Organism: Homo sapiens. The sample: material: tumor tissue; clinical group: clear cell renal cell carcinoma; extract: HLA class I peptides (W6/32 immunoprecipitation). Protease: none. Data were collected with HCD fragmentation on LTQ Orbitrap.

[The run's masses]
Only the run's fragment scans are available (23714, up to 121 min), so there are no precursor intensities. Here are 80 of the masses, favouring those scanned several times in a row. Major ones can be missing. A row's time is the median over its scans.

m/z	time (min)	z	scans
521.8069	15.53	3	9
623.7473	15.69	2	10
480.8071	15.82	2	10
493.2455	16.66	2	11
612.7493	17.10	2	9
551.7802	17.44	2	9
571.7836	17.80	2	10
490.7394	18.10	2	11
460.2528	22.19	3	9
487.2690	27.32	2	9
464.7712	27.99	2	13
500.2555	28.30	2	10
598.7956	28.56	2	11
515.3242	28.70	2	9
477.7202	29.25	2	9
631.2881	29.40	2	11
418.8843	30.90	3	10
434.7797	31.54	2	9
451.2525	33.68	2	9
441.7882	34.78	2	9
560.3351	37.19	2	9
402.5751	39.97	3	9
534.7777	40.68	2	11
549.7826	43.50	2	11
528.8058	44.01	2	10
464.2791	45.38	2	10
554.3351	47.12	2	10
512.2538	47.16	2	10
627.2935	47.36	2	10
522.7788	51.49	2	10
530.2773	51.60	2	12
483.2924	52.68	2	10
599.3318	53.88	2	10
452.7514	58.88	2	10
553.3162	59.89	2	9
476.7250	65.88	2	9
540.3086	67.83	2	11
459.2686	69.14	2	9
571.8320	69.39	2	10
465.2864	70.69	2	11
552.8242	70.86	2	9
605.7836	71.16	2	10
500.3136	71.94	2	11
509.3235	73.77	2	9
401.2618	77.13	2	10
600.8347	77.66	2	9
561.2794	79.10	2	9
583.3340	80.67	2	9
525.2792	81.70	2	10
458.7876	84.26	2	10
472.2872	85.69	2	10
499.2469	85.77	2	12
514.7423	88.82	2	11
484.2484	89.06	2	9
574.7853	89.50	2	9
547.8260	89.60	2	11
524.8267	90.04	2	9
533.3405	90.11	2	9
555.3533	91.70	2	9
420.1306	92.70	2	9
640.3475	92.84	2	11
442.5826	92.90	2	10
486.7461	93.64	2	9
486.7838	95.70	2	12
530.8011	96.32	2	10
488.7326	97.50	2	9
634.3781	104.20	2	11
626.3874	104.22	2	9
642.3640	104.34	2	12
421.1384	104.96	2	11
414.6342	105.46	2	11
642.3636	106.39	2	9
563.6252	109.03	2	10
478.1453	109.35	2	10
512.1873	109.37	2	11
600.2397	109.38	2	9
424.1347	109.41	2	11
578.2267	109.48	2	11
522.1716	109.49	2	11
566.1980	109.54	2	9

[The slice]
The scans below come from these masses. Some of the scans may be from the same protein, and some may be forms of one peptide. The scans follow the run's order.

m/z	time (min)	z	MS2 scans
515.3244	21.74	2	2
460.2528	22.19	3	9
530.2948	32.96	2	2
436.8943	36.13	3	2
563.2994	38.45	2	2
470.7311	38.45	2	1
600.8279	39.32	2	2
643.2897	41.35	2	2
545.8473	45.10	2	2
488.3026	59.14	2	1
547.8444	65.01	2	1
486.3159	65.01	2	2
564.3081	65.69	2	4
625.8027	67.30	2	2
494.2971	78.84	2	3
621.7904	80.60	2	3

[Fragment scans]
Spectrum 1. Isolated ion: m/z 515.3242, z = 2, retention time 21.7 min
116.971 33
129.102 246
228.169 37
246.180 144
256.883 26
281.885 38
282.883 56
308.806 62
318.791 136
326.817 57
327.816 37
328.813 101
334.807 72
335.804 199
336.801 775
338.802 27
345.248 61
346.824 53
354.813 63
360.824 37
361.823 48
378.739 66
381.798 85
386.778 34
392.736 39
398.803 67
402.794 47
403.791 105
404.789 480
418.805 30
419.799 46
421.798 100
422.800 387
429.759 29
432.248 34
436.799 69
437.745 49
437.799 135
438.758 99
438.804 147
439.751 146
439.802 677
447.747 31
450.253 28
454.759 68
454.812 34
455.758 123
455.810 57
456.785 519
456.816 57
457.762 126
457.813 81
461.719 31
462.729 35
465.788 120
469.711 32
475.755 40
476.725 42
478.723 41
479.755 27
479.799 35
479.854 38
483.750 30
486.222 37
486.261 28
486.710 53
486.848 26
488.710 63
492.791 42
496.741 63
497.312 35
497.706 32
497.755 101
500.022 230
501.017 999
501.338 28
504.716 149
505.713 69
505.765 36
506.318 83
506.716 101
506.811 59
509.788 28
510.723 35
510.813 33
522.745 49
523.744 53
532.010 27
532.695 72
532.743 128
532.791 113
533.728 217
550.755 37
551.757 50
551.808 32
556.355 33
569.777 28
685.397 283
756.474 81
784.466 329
Assignment: GRTKLEVKV
Estimated probability: 0.80
Source protein: AP-2 complex subunit mu (AP2M1, Q96CW1), if the peptide is right
Peak annotations:
y2-H2O 228.169
y2 246.180
y3 345.248
b7 2+ 392.736
b8 2+ 456.785
p-H2O 2+ 506.318
p-NH3 2+ 506.811
b5 556.355
b6 685.397
a7 756.474
b7 784.466

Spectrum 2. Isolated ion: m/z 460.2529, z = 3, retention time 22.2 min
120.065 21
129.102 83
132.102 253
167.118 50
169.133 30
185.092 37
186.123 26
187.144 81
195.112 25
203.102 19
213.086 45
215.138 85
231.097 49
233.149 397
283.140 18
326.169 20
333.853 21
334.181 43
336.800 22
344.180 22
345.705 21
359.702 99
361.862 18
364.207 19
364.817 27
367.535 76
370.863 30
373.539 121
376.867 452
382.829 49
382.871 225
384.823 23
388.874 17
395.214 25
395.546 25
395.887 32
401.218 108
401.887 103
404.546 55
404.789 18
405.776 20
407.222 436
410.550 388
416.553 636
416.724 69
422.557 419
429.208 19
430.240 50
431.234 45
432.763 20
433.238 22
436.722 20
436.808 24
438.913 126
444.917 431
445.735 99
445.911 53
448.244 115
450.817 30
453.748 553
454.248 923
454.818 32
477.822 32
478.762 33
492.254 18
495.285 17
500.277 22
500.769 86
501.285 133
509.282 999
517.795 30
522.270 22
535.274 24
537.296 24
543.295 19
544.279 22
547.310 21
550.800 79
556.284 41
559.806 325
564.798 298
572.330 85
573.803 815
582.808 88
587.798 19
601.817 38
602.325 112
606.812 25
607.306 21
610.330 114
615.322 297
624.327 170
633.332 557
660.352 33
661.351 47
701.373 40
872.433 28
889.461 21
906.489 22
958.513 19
Assignment: RRYLENGKETL
Estimated probability: 0.99
Source protein: HLA class I histocompatibility antigen, A alpha chain (HLA-A, P04439) (or a close relative)
Peak annotations:
y1 132.102
y2-H2O 215.138
y2 233.149
y3-H2O 344.180
b5 2+ 359.702
b6 2+ 416.724
ENGK internal 429.208
b7-NH3 2+ 436.722
p-H2O 3+ 454.248
b8-H2O 2+ 500.277
b8-NH3 2+ 500.769
b8 2+ 509.282
y5 547.310
b9-H2O 2+ 564.798
b4-NH3 572.330
b9 2+ 573.803
b10-H2O 2+ 615.322
b10 2+ 624.327
y6 661.351
b5-NH3 701.373
b7-NH3 872.433
b7 889.461

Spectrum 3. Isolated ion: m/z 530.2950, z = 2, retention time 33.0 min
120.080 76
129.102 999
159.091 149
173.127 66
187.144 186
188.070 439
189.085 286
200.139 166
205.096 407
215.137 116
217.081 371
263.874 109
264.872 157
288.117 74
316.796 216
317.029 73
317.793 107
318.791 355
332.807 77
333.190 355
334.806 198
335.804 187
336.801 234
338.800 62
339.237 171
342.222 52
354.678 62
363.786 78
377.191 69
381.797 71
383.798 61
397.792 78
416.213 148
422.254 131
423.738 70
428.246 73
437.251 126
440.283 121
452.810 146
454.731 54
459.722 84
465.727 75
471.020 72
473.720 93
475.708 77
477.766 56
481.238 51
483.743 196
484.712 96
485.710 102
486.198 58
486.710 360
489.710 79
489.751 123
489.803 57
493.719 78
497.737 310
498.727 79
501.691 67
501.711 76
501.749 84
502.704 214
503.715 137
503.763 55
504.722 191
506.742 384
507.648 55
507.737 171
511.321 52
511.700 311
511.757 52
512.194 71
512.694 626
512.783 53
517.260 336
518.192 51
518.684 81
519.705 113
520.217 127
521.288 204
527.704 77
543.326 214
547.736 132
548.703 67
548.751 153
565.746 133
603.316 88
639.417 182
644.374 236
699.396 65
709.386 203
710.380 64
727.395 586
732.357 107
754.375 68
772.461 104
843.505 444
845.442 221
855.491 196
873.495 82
Assignment: SEAKTPIKW
Estimated probability: 0.99
Source protein: Receptor tyrosine-protein kinase erbB-3 (ERBB3, P21860)
Peak annotations:
W immonium 159.091
a2 189.085
y1 205.096
b2 217.081
b3 288.117
y2 333.190
PIK internal 339.237
b4 416.213
y7 2+ 422.254
b8 2+ 428.246
KTPI internal 440.283
b5 517.260
p-H2O 2+ 521.288
y4 543.326
y5 644.374
a7 699.396
b7-H2O 709.386
b7 727.395
y6 772.461
y7 843.505
b8 855.491

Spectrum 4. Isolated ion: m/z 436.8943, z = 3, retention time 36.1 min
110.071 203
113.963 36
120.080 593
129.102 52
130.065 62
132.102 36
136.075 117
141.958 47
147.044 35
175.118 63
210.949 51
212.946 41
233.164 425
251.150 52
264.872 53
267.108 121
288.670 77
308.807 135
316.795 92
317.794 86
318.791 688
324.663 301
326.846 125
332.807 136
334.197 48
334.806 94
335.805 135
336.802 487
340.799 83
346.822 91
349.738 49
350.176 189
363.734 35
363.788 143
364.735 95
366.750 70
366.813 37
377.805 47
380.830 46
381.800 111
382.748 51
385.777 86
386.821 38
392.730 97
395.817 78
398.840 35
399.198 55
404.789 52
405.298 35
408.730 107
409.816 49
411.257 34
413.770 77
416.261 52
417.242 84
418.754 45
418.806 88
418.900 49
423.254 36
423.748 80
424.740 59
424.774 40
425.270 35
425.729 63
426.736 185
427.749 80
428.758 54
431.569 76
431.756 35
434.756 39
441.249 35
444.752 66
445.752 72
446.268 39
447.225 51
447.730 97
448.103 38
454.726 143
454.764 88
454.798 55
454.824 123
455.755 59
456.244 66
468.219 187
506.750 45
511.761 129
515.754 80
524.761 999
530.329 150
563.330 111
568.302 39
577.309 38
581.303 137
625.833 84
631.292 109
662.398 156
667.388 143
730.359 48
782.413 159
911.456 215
Assignment: FIHEDHLREL
Estimated probability: 0.99
Source protein: Myosin regulatory light polypeptide 9 (MYL9, P24844)
Peak annotations:
H immonium 110.071
F immonium 120.080
y1 132.102
a2 233.164
y5 2+ 334.197
y8 3+ 350.176
y3 417.242
y7-H2O 2+ 447.225
y8-H2O 2+ 515.754
y4 530.329
y9 2+ 581.303
y5 667.388
y6 782.413
y7 911.456

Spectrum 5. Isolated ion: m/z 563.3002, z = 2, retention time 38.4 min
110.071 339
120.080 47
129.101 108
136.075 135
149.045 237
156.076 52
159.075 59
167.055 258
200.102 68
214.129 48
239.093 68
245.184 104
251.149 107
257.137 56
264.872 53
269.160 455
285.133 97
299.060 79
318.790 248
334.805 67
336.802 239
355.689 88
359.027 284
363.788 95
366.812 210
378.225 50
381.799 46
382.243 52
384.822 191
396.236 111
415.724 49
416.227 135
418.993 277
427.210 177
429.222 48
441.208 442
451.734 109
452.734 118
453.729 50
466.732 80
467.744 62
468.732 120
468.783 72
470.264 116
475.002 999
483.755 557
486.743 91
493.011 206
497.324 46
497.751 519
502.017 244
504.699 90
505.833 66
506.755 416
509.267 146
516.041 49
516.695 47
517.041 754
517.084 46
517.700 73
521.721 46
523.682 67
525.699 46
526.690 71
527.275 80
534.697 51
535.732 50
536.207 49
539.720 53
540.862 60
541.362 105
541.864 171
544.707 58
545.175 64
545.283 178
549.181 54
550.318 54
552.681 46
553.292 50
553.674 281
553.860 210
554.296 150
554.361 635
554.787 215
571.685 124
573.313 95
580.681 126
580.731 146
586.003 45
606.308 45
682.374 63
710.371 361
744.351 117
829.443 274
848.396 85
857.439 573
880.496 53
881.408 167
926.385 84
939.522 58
Assignment: GRYPVHFHL
Estimated probability: 0.98
Source protein: Cell surface hyaluronidase CEMIP2 (CEMIP2, Q9UHN6)
Peak annotations:
H immonium 110.071
F immonium 120.080
Y immonium 136.075
b2 214.129
y2-H2O 251.149
y2 269.160
b6 2+ 355.689
y3 416.227
b7 2+ 429.222
b8 2+ 497.751
p-H2O 2+ 554.296
p-NH3 2+ 554.787
b5 573.313
a6 682.374
b6 710.371
a7 829.443
b7 857.439

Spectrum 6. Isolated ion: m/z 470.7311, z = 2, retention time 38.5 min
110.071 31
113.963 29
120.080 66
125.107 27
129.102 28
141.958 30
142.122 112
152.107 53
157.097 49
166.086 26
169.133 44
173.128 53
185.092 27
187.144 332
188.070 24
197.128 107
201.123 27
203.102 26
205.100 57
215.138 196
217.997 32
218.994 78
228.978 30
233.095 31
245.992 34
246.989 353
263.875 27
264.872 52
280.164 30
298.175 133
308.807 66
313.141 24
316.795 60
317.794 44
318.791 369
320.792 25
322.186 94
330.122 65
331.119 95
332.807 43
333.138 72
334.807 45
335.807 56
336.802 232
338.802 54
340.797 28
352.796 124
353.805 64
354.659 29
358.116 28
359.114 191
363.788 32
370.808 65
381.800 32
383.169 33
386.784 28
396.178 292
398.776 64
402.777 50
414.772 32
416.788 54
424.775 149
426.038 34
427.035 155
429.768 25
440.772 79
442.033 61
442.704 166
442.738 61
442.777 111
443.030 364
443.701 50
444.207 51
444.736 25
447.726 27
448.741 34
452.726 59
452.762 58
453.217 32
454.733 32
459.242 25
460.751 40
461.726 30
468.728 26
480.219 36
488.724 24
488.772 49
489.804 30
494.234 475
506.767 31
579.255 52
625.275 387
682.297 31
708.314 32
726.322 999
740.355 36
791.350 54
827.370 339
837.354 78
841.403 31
Assignment: LTTMGDRF
Estimated probability: 0.99
Source protein: Myosin regulatory light polypeptide 9 (MYL9, P24844) (or a close relative)
Peak annotations:
F immonium 120.080
y1 166.086
a2 187.144
b2-H2O 197.128
b2 215.138
b3-H2O 298.175
y5 2+ 313.141
y2 322.186
y6-H2O 2+ 354.659
p-H2O 2+ 461.726
y4 494.234
y5 625.275
y6-H2O 708.314
y6 726.322
y7 827.370

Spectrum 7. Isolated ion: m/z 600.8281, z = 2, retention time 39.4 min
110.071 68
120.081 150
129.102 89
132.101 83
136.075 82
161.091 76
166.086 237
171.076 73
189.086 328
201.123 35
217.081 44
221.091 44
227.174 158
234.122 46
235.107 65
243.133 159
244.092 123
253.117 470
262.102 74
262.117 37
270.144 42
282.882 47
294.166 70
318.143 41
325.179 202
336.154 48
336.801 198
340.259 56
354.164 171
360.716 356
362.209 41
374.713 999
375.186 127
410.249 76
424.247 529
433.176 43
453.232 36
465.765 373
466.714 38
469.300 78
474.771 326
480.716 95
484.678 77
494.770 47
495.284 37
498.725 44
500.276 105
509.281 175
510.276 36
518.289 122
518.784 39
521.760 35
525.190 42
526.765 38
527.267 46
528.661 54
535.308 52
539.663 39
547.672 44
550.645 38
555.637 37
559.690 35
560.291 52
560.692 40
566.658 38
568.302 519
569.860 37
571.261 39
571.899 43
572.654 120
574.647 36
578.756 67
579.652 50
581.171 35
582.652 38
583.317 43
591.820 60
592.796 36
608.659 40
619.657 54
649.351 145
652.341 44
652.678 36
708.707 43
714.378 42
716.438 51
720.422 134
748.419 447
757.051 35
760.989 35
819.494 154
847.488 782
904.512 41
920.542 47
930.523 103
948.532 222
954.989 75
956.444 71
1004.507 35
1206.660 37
Assignment: HRIQNVVTSF
Estimated probability: 0.99
Source protein: Laminin subunit beta-2 (LAMB2, P55268)
Peak annotations:
H immonium 110.071
F immonium 120.081
TS-CO internal 161.091
y1 166.086
TS-H2O internal 171.076
TS internal 189.086
VT internal 201.123
y2-H2O 235.107
y2 253.117
b2 294.166
b5 2+ 325.179
y3-H2O 336.154
y3 354.164
b6 2+ 374.713
b7 2+ 424.247
y4 453.232
b8-H2O 2+ 465.765
b8 2+ 474.771
b9-H2O 2+ 509.281
b9 2+ 518.289
b4 535.308
p-H2O 2+ 591.820
b5 649.351
a6 720.422
b6 748.419
a7 819.494
b7 847.488
a8 920.542
b8-H2O 930.523
b8 948.532

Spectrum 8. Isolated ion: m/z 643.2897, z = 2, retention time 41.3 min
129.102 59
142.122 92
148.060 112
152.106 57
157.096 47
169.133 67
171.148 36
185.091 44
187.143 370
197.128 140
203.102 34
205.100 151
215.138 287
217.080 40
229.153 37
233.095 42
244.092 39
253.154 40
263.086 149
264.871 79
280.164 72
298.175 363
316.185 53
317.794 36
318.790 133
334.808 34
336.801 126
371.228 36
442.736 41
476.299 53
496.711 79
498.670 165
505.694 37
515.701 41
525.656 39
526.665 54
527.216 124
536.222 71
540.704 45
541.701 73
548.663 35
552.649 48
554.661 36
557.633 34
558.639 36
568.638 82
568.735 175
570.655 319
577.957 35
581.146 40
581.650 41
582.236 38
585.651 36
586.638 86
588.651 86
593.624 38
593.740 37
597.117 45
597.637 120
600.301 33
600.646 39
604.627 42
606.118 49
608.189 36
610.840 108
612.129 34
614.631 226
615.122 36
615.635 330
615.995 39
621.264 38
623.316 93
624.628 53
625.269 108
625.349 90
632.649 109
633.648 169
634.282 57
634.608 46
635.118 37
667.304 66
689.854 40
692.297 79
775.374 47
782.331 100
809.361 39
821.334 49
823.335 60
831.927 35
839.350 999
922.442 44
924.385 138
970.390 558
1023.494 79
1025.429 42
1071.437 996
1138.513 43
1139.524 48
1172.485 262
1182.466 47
Relative to scan 6, this peptide measures about 345.12 Da heavier. The peaks in common include that scan's b2. Shifted by that mass: that scan's y2 to 667.304 (y5 here), y4 to 839.350 (y7 here), y5 to 970.390 (y8 here), y6 to 1071.437 (y9 here), y7 to 1172.485 (y10 here).
Assignment: LTTMGDRFTDE
Estimated probability: 0.99
Source protein: Myosin regulatory light polypeptide 9 (MYL9, P24844) (or a close relative)
Peak annotations:
y1 148.060
TT-H2O internal 185.091
a2 187.143
b2-H2O 197.128
TT internal 203.102
TM-CO internal 205.100
b2 215.138
TD internal 217.080
TM internal 233.095
y2 263.086
b3-H2O 298.175
b3 316.185
y9-H2O 2+ 527.216
y9 2+ 536.222
p-H2O 2+ 634.282
y5 667.304
b7 775.374
y6 782.331
y7-H2O 821.334
y7 839.350
b8 922.442
y8 970.390
b9 1023.494
y9 1071.437
b10 1138.513
b10 M+1 1139.524
y10 1172.485

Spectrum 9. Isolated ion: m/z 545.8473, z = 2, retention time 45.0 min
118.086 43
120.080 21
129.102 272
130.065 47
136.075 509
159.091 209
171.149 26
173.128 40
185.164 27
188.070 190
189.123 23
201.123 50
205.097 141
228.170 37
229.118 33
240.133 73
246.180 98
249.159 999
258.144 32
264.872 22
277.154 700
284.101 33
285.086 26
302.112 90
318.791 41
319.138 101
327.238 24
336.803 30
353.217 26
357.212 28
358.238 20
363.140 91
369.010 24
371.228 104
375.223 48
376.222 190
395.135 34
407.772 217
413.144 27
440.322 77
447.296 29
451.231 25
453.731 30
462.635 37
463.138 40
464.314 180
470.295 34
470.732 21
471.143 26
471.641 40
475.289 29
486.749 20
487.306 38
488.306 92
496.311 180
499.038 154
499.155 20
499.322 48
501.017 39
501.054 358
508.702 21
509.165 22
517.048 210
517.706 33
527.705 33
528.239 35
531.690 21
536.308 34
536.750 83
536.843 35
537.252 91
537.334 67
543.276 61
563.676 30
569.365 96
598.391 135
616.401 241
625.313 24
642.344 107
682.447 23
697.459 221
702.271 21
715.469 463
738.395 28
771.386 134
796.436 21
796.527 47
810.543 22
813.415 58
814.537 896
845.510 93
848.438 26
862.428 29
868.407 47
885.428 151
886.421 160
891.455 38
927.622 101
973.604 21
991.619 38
Assignment: YLVVKIEKV
Estimated probability: 0.99
Source protein: Dedicator of cytokinesis protein 8 (DOCK8, Q8NF50)
Peak annotations:
y1 118.086
Y immonium 136.075
y2-H2O 228.170
y2 246.180
a2 249.159
b2 277.154
VVK internal 327.238
y3-H2O 357.212
y6 2+ 358.238
y3 375.223
b3 376.222
y7 2+ 407.772
LVVK internal 440.322
a4 447.296
y8 2+ 464.314
y4-H2O 470.295
b4 475.289
b8 2+ 487.306
y4 488.306
KIEK internal 499.322
p-H2O 2+ 536.843
p-NH3 2+ 537.334
y5-H2O 598.391
y5 616.401
y6-H2O 697.459
y6 715.469
y7-H2O 796.527
y7 814.537
b7 845.510
y8 927.622
b8 973.604
Likely co-fragmented peptide: KEIGDVENW (2+, m/z 545.26): y1 205.097, b2 258.144, y2 319.138, b3 371.228, b5 543.276, b6 642.344, b7 771.386, b8 885.428

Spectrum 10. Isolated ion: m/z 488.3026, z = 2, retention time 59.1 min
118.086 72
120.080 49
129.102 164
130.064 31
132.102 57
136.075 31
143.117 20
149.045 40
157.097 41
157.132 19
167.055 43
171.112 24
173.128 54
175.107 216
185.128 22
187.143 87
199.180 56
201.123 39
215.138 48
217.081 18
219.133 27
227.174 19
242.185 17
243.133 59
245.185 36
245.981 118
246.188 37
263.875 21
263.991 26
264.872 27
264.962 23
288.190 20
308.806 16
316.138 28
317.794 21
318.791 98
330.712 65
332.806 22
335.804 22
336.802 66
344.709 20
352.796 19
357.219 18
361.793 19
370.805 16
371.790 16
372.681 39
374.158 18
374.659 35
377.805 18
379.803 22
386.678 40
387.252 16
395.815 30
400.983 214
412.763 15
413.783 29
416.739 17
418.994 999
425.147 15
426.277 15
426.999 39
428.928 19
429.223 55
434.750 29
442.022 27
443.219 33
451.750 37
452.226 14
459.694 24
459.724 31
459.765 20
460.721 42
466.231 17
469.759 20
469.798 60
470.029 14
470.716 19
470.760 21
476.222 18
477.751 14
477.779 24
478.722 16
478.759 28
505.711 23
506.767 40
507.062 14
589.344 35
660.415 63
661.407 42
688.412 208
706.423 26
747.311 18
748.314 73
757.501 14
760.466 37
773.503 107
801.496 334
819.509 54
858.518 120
Assignment: GVIRYVIGV
Estimated probability: 0.99
Source protein: Integrin alpha-M (ITGAM, P11215)
Peak annotations:
y1 118.086
a2 129.102
Y immonium 136.075
b2 157.097
y2 175.107
a3 242.185
y3 288.190
b6 2+ 344.709
b4 426.277
b5 589.344
a6 660.415
b6 688.412
y6 706.423
a7 773.503
b7 801.496
y7 819.509
b8 858.518

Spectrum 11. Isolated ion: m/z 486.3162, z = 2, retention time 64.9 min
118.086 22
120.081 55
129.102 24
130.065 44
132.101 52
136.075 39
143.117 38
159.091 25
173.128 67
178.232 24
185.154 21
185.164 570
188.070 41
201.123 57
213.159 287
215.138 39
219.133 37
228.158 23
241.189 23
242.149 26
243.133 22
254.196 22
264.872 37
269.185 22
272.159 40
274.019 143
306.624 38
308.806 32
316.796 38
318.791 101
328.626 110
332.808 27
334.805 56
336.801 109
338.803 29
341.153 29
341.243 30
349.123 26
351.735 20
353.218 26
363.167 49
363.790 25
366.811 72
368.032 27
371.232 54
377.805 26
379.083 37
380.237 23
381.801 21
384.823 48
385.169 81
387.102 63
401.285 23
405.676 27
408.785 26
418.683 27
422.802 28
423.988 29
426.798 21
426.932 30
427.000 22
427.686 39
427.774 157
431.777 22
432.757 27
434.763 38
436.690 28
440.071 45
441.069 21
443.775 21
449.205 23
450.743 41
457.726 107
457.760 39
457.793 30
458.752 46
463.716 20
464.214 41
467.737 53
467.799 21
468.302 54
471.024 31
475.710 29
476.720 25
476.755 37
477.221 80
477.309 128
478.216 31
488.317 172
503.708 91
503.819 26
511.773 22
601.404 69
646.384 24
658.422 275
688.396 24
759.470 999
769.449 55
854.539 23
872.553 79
Assignment: VLTGLSIRL
Estimated probability: 0.99
Source protein: Sterile alpha motif domain-containing protein 1 (SAMD1, Q6SPF0)
Peak annotations:
y1 132.101
LS-CO internal 173.128
a2 185.164
LS internal 201.123
b2 213.159
LT internal 215.138
LTG internal 272.159
b4-H2O 353.218
b4 371.232
y7 2+ 380.237
y3 401.285
y8-H2O 2+ 427.774
p-H2O 2+ 477.309
y4 488.317
y5 601.404
y6 658.422
y7 759.470
y8-H2O 854.539
y8 872.553

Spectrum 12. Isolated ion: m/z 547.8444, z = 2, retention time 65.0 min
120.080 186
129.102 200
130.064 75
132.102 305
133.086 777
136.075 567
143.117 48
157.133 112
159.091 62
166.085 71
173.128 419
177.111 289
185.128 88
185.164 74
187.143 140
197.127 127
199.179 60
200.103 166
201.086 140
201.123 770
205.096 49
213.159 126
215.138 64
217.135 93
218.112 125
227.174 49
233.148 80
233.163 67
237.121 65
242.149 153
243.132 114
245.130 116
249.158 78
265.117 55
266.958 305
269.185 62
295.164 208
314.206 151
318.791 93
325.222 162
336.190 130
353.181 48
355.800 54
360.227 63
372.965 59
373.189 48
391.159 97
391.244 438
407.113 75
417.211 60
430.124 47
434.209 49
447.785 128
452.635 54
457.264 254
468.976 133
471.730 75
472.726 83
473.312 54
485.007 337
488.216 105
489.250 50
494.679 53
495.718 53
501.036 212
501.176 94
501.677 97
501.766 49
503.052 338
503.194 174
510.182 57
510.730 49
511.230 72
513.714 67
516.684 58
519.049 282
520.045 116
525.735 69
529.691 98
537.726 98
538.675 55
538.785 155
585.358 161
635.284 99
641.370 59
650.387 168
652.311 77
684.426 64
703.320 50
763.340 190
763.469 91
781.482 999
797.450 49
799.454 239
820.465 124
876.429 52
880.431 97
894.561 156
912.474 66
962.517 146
Assignment: SLLPVKPVEI
Estimated probability: 0.99
Source protein: DNA repair protein complementing XP-C cells (XPC, Q01831)
Peak annotations:
y1 132.102
a2 173.128
b2 201.123
y2-H2O 243.132
b3 314.206
PVK internal 325.222
y7 2+ 391.244
y8 2+ 447.785
y4 457.264
y5 585.358
PVKPVE internal 650.387
y6 684.426
y7-H2O 763.469
y7 781.482
y8 894.561

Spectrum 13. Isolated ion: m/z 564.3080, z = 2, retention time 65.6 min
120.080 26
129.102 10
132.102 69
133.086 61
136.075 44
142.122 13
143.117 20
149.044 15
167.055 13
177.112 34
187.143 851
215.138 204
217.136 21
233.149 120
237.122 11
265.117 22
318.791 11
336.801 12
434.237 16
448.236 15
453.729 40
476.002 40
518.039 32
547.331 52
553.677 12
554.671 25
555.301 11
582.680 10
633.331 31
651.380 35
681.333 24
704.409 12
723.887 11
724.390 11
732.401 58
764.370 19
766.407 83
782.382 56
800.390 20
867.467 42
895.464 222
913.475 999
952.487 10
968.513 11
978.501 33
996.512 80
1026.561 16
Assignment: TIFDRVYTI
Estimated probability: 0.99
Source protein: Vascular endothelial growth factor receptor 2 (KDR, P35968)
Peak annotations:
F immonium 120.080
y1 132.102
Y immonium 136.075
a2 187.143
b2 215.138
y2 233.149
YT-CO internal 237.122
YT internal 265.117
b7 2+ 448.236
p-H2O 2+ 555.301
b5 633.331
y5 651.380
a6 704.409
b6 732.401
y6 766.407
a7 867.467
b7 895.464
y7 913.475
a8 968.513
b8-H2O 978.501
b8 996.512
y8 1026.561

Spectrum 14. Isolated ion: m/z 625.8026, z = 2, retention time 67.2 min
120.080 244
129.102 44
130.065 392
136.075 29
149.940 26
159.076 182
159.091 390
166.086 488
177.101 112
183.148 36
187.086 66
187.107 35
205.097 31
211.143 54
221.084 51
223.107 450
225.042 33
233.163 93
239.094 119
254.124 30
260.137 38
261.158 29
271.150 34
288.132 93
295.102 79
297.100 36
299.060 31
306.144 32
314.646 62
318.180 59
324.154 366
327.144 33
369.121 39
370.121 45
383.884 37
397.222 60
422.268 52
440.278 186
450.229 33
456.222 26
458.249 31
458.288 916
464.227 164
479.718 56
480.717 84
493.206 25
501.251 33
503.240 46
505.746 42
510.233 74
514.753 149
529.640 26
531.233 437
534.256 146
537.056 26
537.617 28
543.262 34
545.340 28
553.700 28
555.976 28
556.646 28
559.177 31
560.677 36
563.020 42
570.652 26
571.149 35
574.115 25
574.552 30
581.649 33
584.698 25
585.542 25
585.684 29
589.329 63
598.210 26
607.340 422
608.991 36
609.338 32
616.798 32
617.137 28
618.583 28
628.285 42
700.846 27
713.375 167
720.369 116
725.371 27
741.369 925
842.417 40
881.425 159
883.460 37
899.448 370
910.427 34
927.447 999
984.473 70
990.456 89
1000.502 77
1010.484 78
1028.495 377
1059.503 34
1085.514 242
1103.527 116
Assignment: NRMEPLWTGF
Estimated probability: 0.99
Source protein: RUS family member 1 (RUSF1, Q96GQ5)
Peak annotations:
F immonium 120.080
TG internal 159.076
W immonium 159.091
y1 166.086
PL-CO internal 183.148
y2-H2O 205.097
PL internal 211.143
y2 223.107
b2-NH3 254.124
WT-CO internal 260.137
b2 271.150
WT internal 288.132
y3-H2O 306.144
b5 2+ 314.646
y3 324.154
PLW internal 397.222
b7 2+ 464.227
a4 503.240
b8-H2O 2+ 505.746
y4 510.233
b8 2+ 514.753
b4 531.233
b9-H2O 2+ 534.256
b9 2+ 543.262
p-H2O 2+ 616.798
b5 628.285
a6 713.375
y6 720.369
b6 741.369
a7 899.448
b7-NH3 910.427
b7 927.447
a8 1000.502
b8-H2O 1010.484
b8 1028.495
b9 1085.514

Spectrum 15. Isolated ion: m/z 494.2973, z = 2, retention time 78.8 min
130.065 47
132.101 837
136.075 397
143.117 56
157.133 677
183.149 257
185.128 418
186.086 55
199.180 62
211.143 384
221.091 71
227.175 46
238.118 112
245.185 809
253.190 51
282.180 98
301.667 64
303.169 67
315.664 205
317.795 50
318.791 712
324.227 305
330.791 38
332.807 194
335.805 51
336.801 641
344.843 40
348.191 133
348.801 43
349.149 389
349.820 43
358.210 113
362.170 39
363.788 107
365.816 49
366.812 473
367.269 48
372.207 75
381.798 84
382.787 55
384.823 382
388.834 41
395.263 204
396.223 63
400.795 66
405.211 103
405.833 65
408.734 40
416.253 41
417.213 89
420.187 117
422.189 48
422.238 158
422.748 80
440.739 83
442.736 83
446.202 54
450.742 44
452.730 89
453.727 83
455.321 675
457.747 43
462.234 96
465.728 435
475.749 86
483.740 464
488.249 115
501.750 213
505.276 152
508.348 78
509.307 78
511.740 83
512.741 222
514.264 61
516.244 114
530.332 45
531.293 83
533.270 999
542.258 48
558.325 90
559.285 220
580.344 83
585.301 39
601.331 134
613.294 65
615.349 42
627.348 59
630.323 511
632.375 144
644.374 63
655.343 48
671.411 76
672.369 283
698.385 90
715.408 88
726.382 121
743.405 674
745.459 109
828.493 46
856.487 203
Assignment: ALYGQPLLL
Estimated probability: 0.99
Source protein: Ubiquitin carboxyl-terminal hydrolase 4 (USP4, Q13107)
Peak annotations:
y1 132.101
Y immonium 136.075
a2 157.133
b2 185.128
y2-H2O 227.175
y2 245.185
PLL internal 324.227
b3 348.191
YGQ internal 349.149
GQPL internal 396.223
b4 405.211
YGQP internal 446.202
y4 455.321
LYGQ internal 462.234
a5 505.276
b5-NH3 516.244
b5 533.270
b6-NH3 613.294
b6 630.323
a7 715.408
b7-NH3 726.382
b7 743.405
a8 828.493
b8 856.487

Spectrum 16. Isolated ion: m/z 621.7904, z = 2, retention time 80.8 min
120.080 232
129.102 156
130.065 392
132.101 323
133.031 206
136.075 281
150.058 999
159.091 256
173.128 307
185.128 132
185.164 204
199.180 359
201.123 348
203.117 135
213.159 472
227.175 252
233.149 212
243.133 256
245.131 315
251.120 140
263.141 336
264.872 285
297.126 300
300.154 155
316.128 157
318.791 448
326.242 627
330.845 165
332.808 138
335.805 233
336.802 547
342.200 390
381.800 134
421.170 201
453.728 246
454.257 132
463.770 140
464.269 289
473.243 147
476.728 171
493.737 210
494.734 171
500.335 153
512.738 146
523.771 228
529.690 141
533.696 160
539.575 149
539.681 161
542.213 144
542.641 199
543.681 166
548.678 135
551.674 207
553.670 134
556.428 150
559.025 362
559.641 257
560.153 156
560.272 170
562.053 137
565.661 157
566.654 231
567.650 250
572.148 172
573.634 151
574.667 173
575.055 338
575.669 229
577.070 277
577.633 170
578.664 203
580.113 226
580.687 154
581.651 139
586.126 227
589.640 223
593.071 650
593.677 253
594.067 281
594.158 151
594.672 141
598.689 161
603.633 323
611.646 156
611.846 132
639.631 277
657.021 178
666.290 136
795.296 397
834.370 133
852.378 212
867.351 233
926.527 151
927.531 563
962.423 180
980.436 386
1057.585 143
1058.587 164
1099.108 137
Assignment: LLDMSYEQLM
Estimated probability: 0.99
Source protein: Small ribosomal subunit protein uS19 (RPS15, P62841)
Peak annotations:
Y immonium 136.075
y1 150.058
a2 199.180
b2 227.175
y2-H2O 245.131
y2 263.141
b3 342.200
b4 473.243
b5 560.272
b7-H2O 834.370
b7 852.378
b8-H2O 962.423
b8 980.436

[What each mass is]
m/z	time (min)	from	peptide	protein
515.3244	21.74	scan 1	GRTKLEVKV (uncertain)	AP2M1, if the peptide is right
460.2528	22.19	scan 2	RRYLENGKETL	HLA-A (or a close relative)
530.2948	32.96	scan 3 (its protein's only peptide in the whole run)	SEAKTPIKW	ERBB3 (rests on one peptide)
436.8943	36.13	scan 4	FIHEDHLREL	MYL9
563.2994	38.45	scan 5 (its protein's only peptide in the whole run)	GRYPVHFHL	CEMIP2 (rests on one peptide)
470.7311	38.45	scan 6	LTTMGDRF	MYL9 (or a close relative)
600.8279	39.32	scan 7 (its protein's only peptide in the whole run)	HRIQNVVTSF	LAMB2 (rests on one peptide)
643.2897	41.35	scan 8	LTTMGDRFTDE	MYL9 (or a close relative)
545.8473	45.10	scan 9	YLVVKIEKV	DOCK8
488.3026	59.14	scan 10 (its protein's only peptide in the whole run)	GVIRYVIGV	ITGAM (rests on one peptide)
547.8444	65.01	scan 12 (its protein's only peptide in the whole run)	SLLPVKPVEI	XPC (rests on one peptide)
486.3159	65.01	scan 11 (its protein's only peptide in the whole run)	VLTGLSIRL	SAMD1 (rests on one peptide)
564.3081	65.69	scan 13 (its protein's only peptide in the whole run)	TIFDRVYTI	KDR (rests on one peptide)
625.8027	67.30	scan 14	NRMEPLWTGF	RUSF1
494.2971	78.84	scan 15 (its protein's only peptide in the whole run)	ALYGQPLLL	USP4 (rests on one peptide)
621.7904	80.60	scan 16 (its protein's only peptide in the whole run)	LLDMSYEQLM	RPS15 (rests on one peptide)

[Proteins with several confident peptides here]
- Scans 4, 6 and 8: 3 peptides of Myosin regulatory light polypeptide 9 (MYL9, P24844). These scans cover residues 117-137 of its 172 residues. 2 of the peptides could also come from a close relative.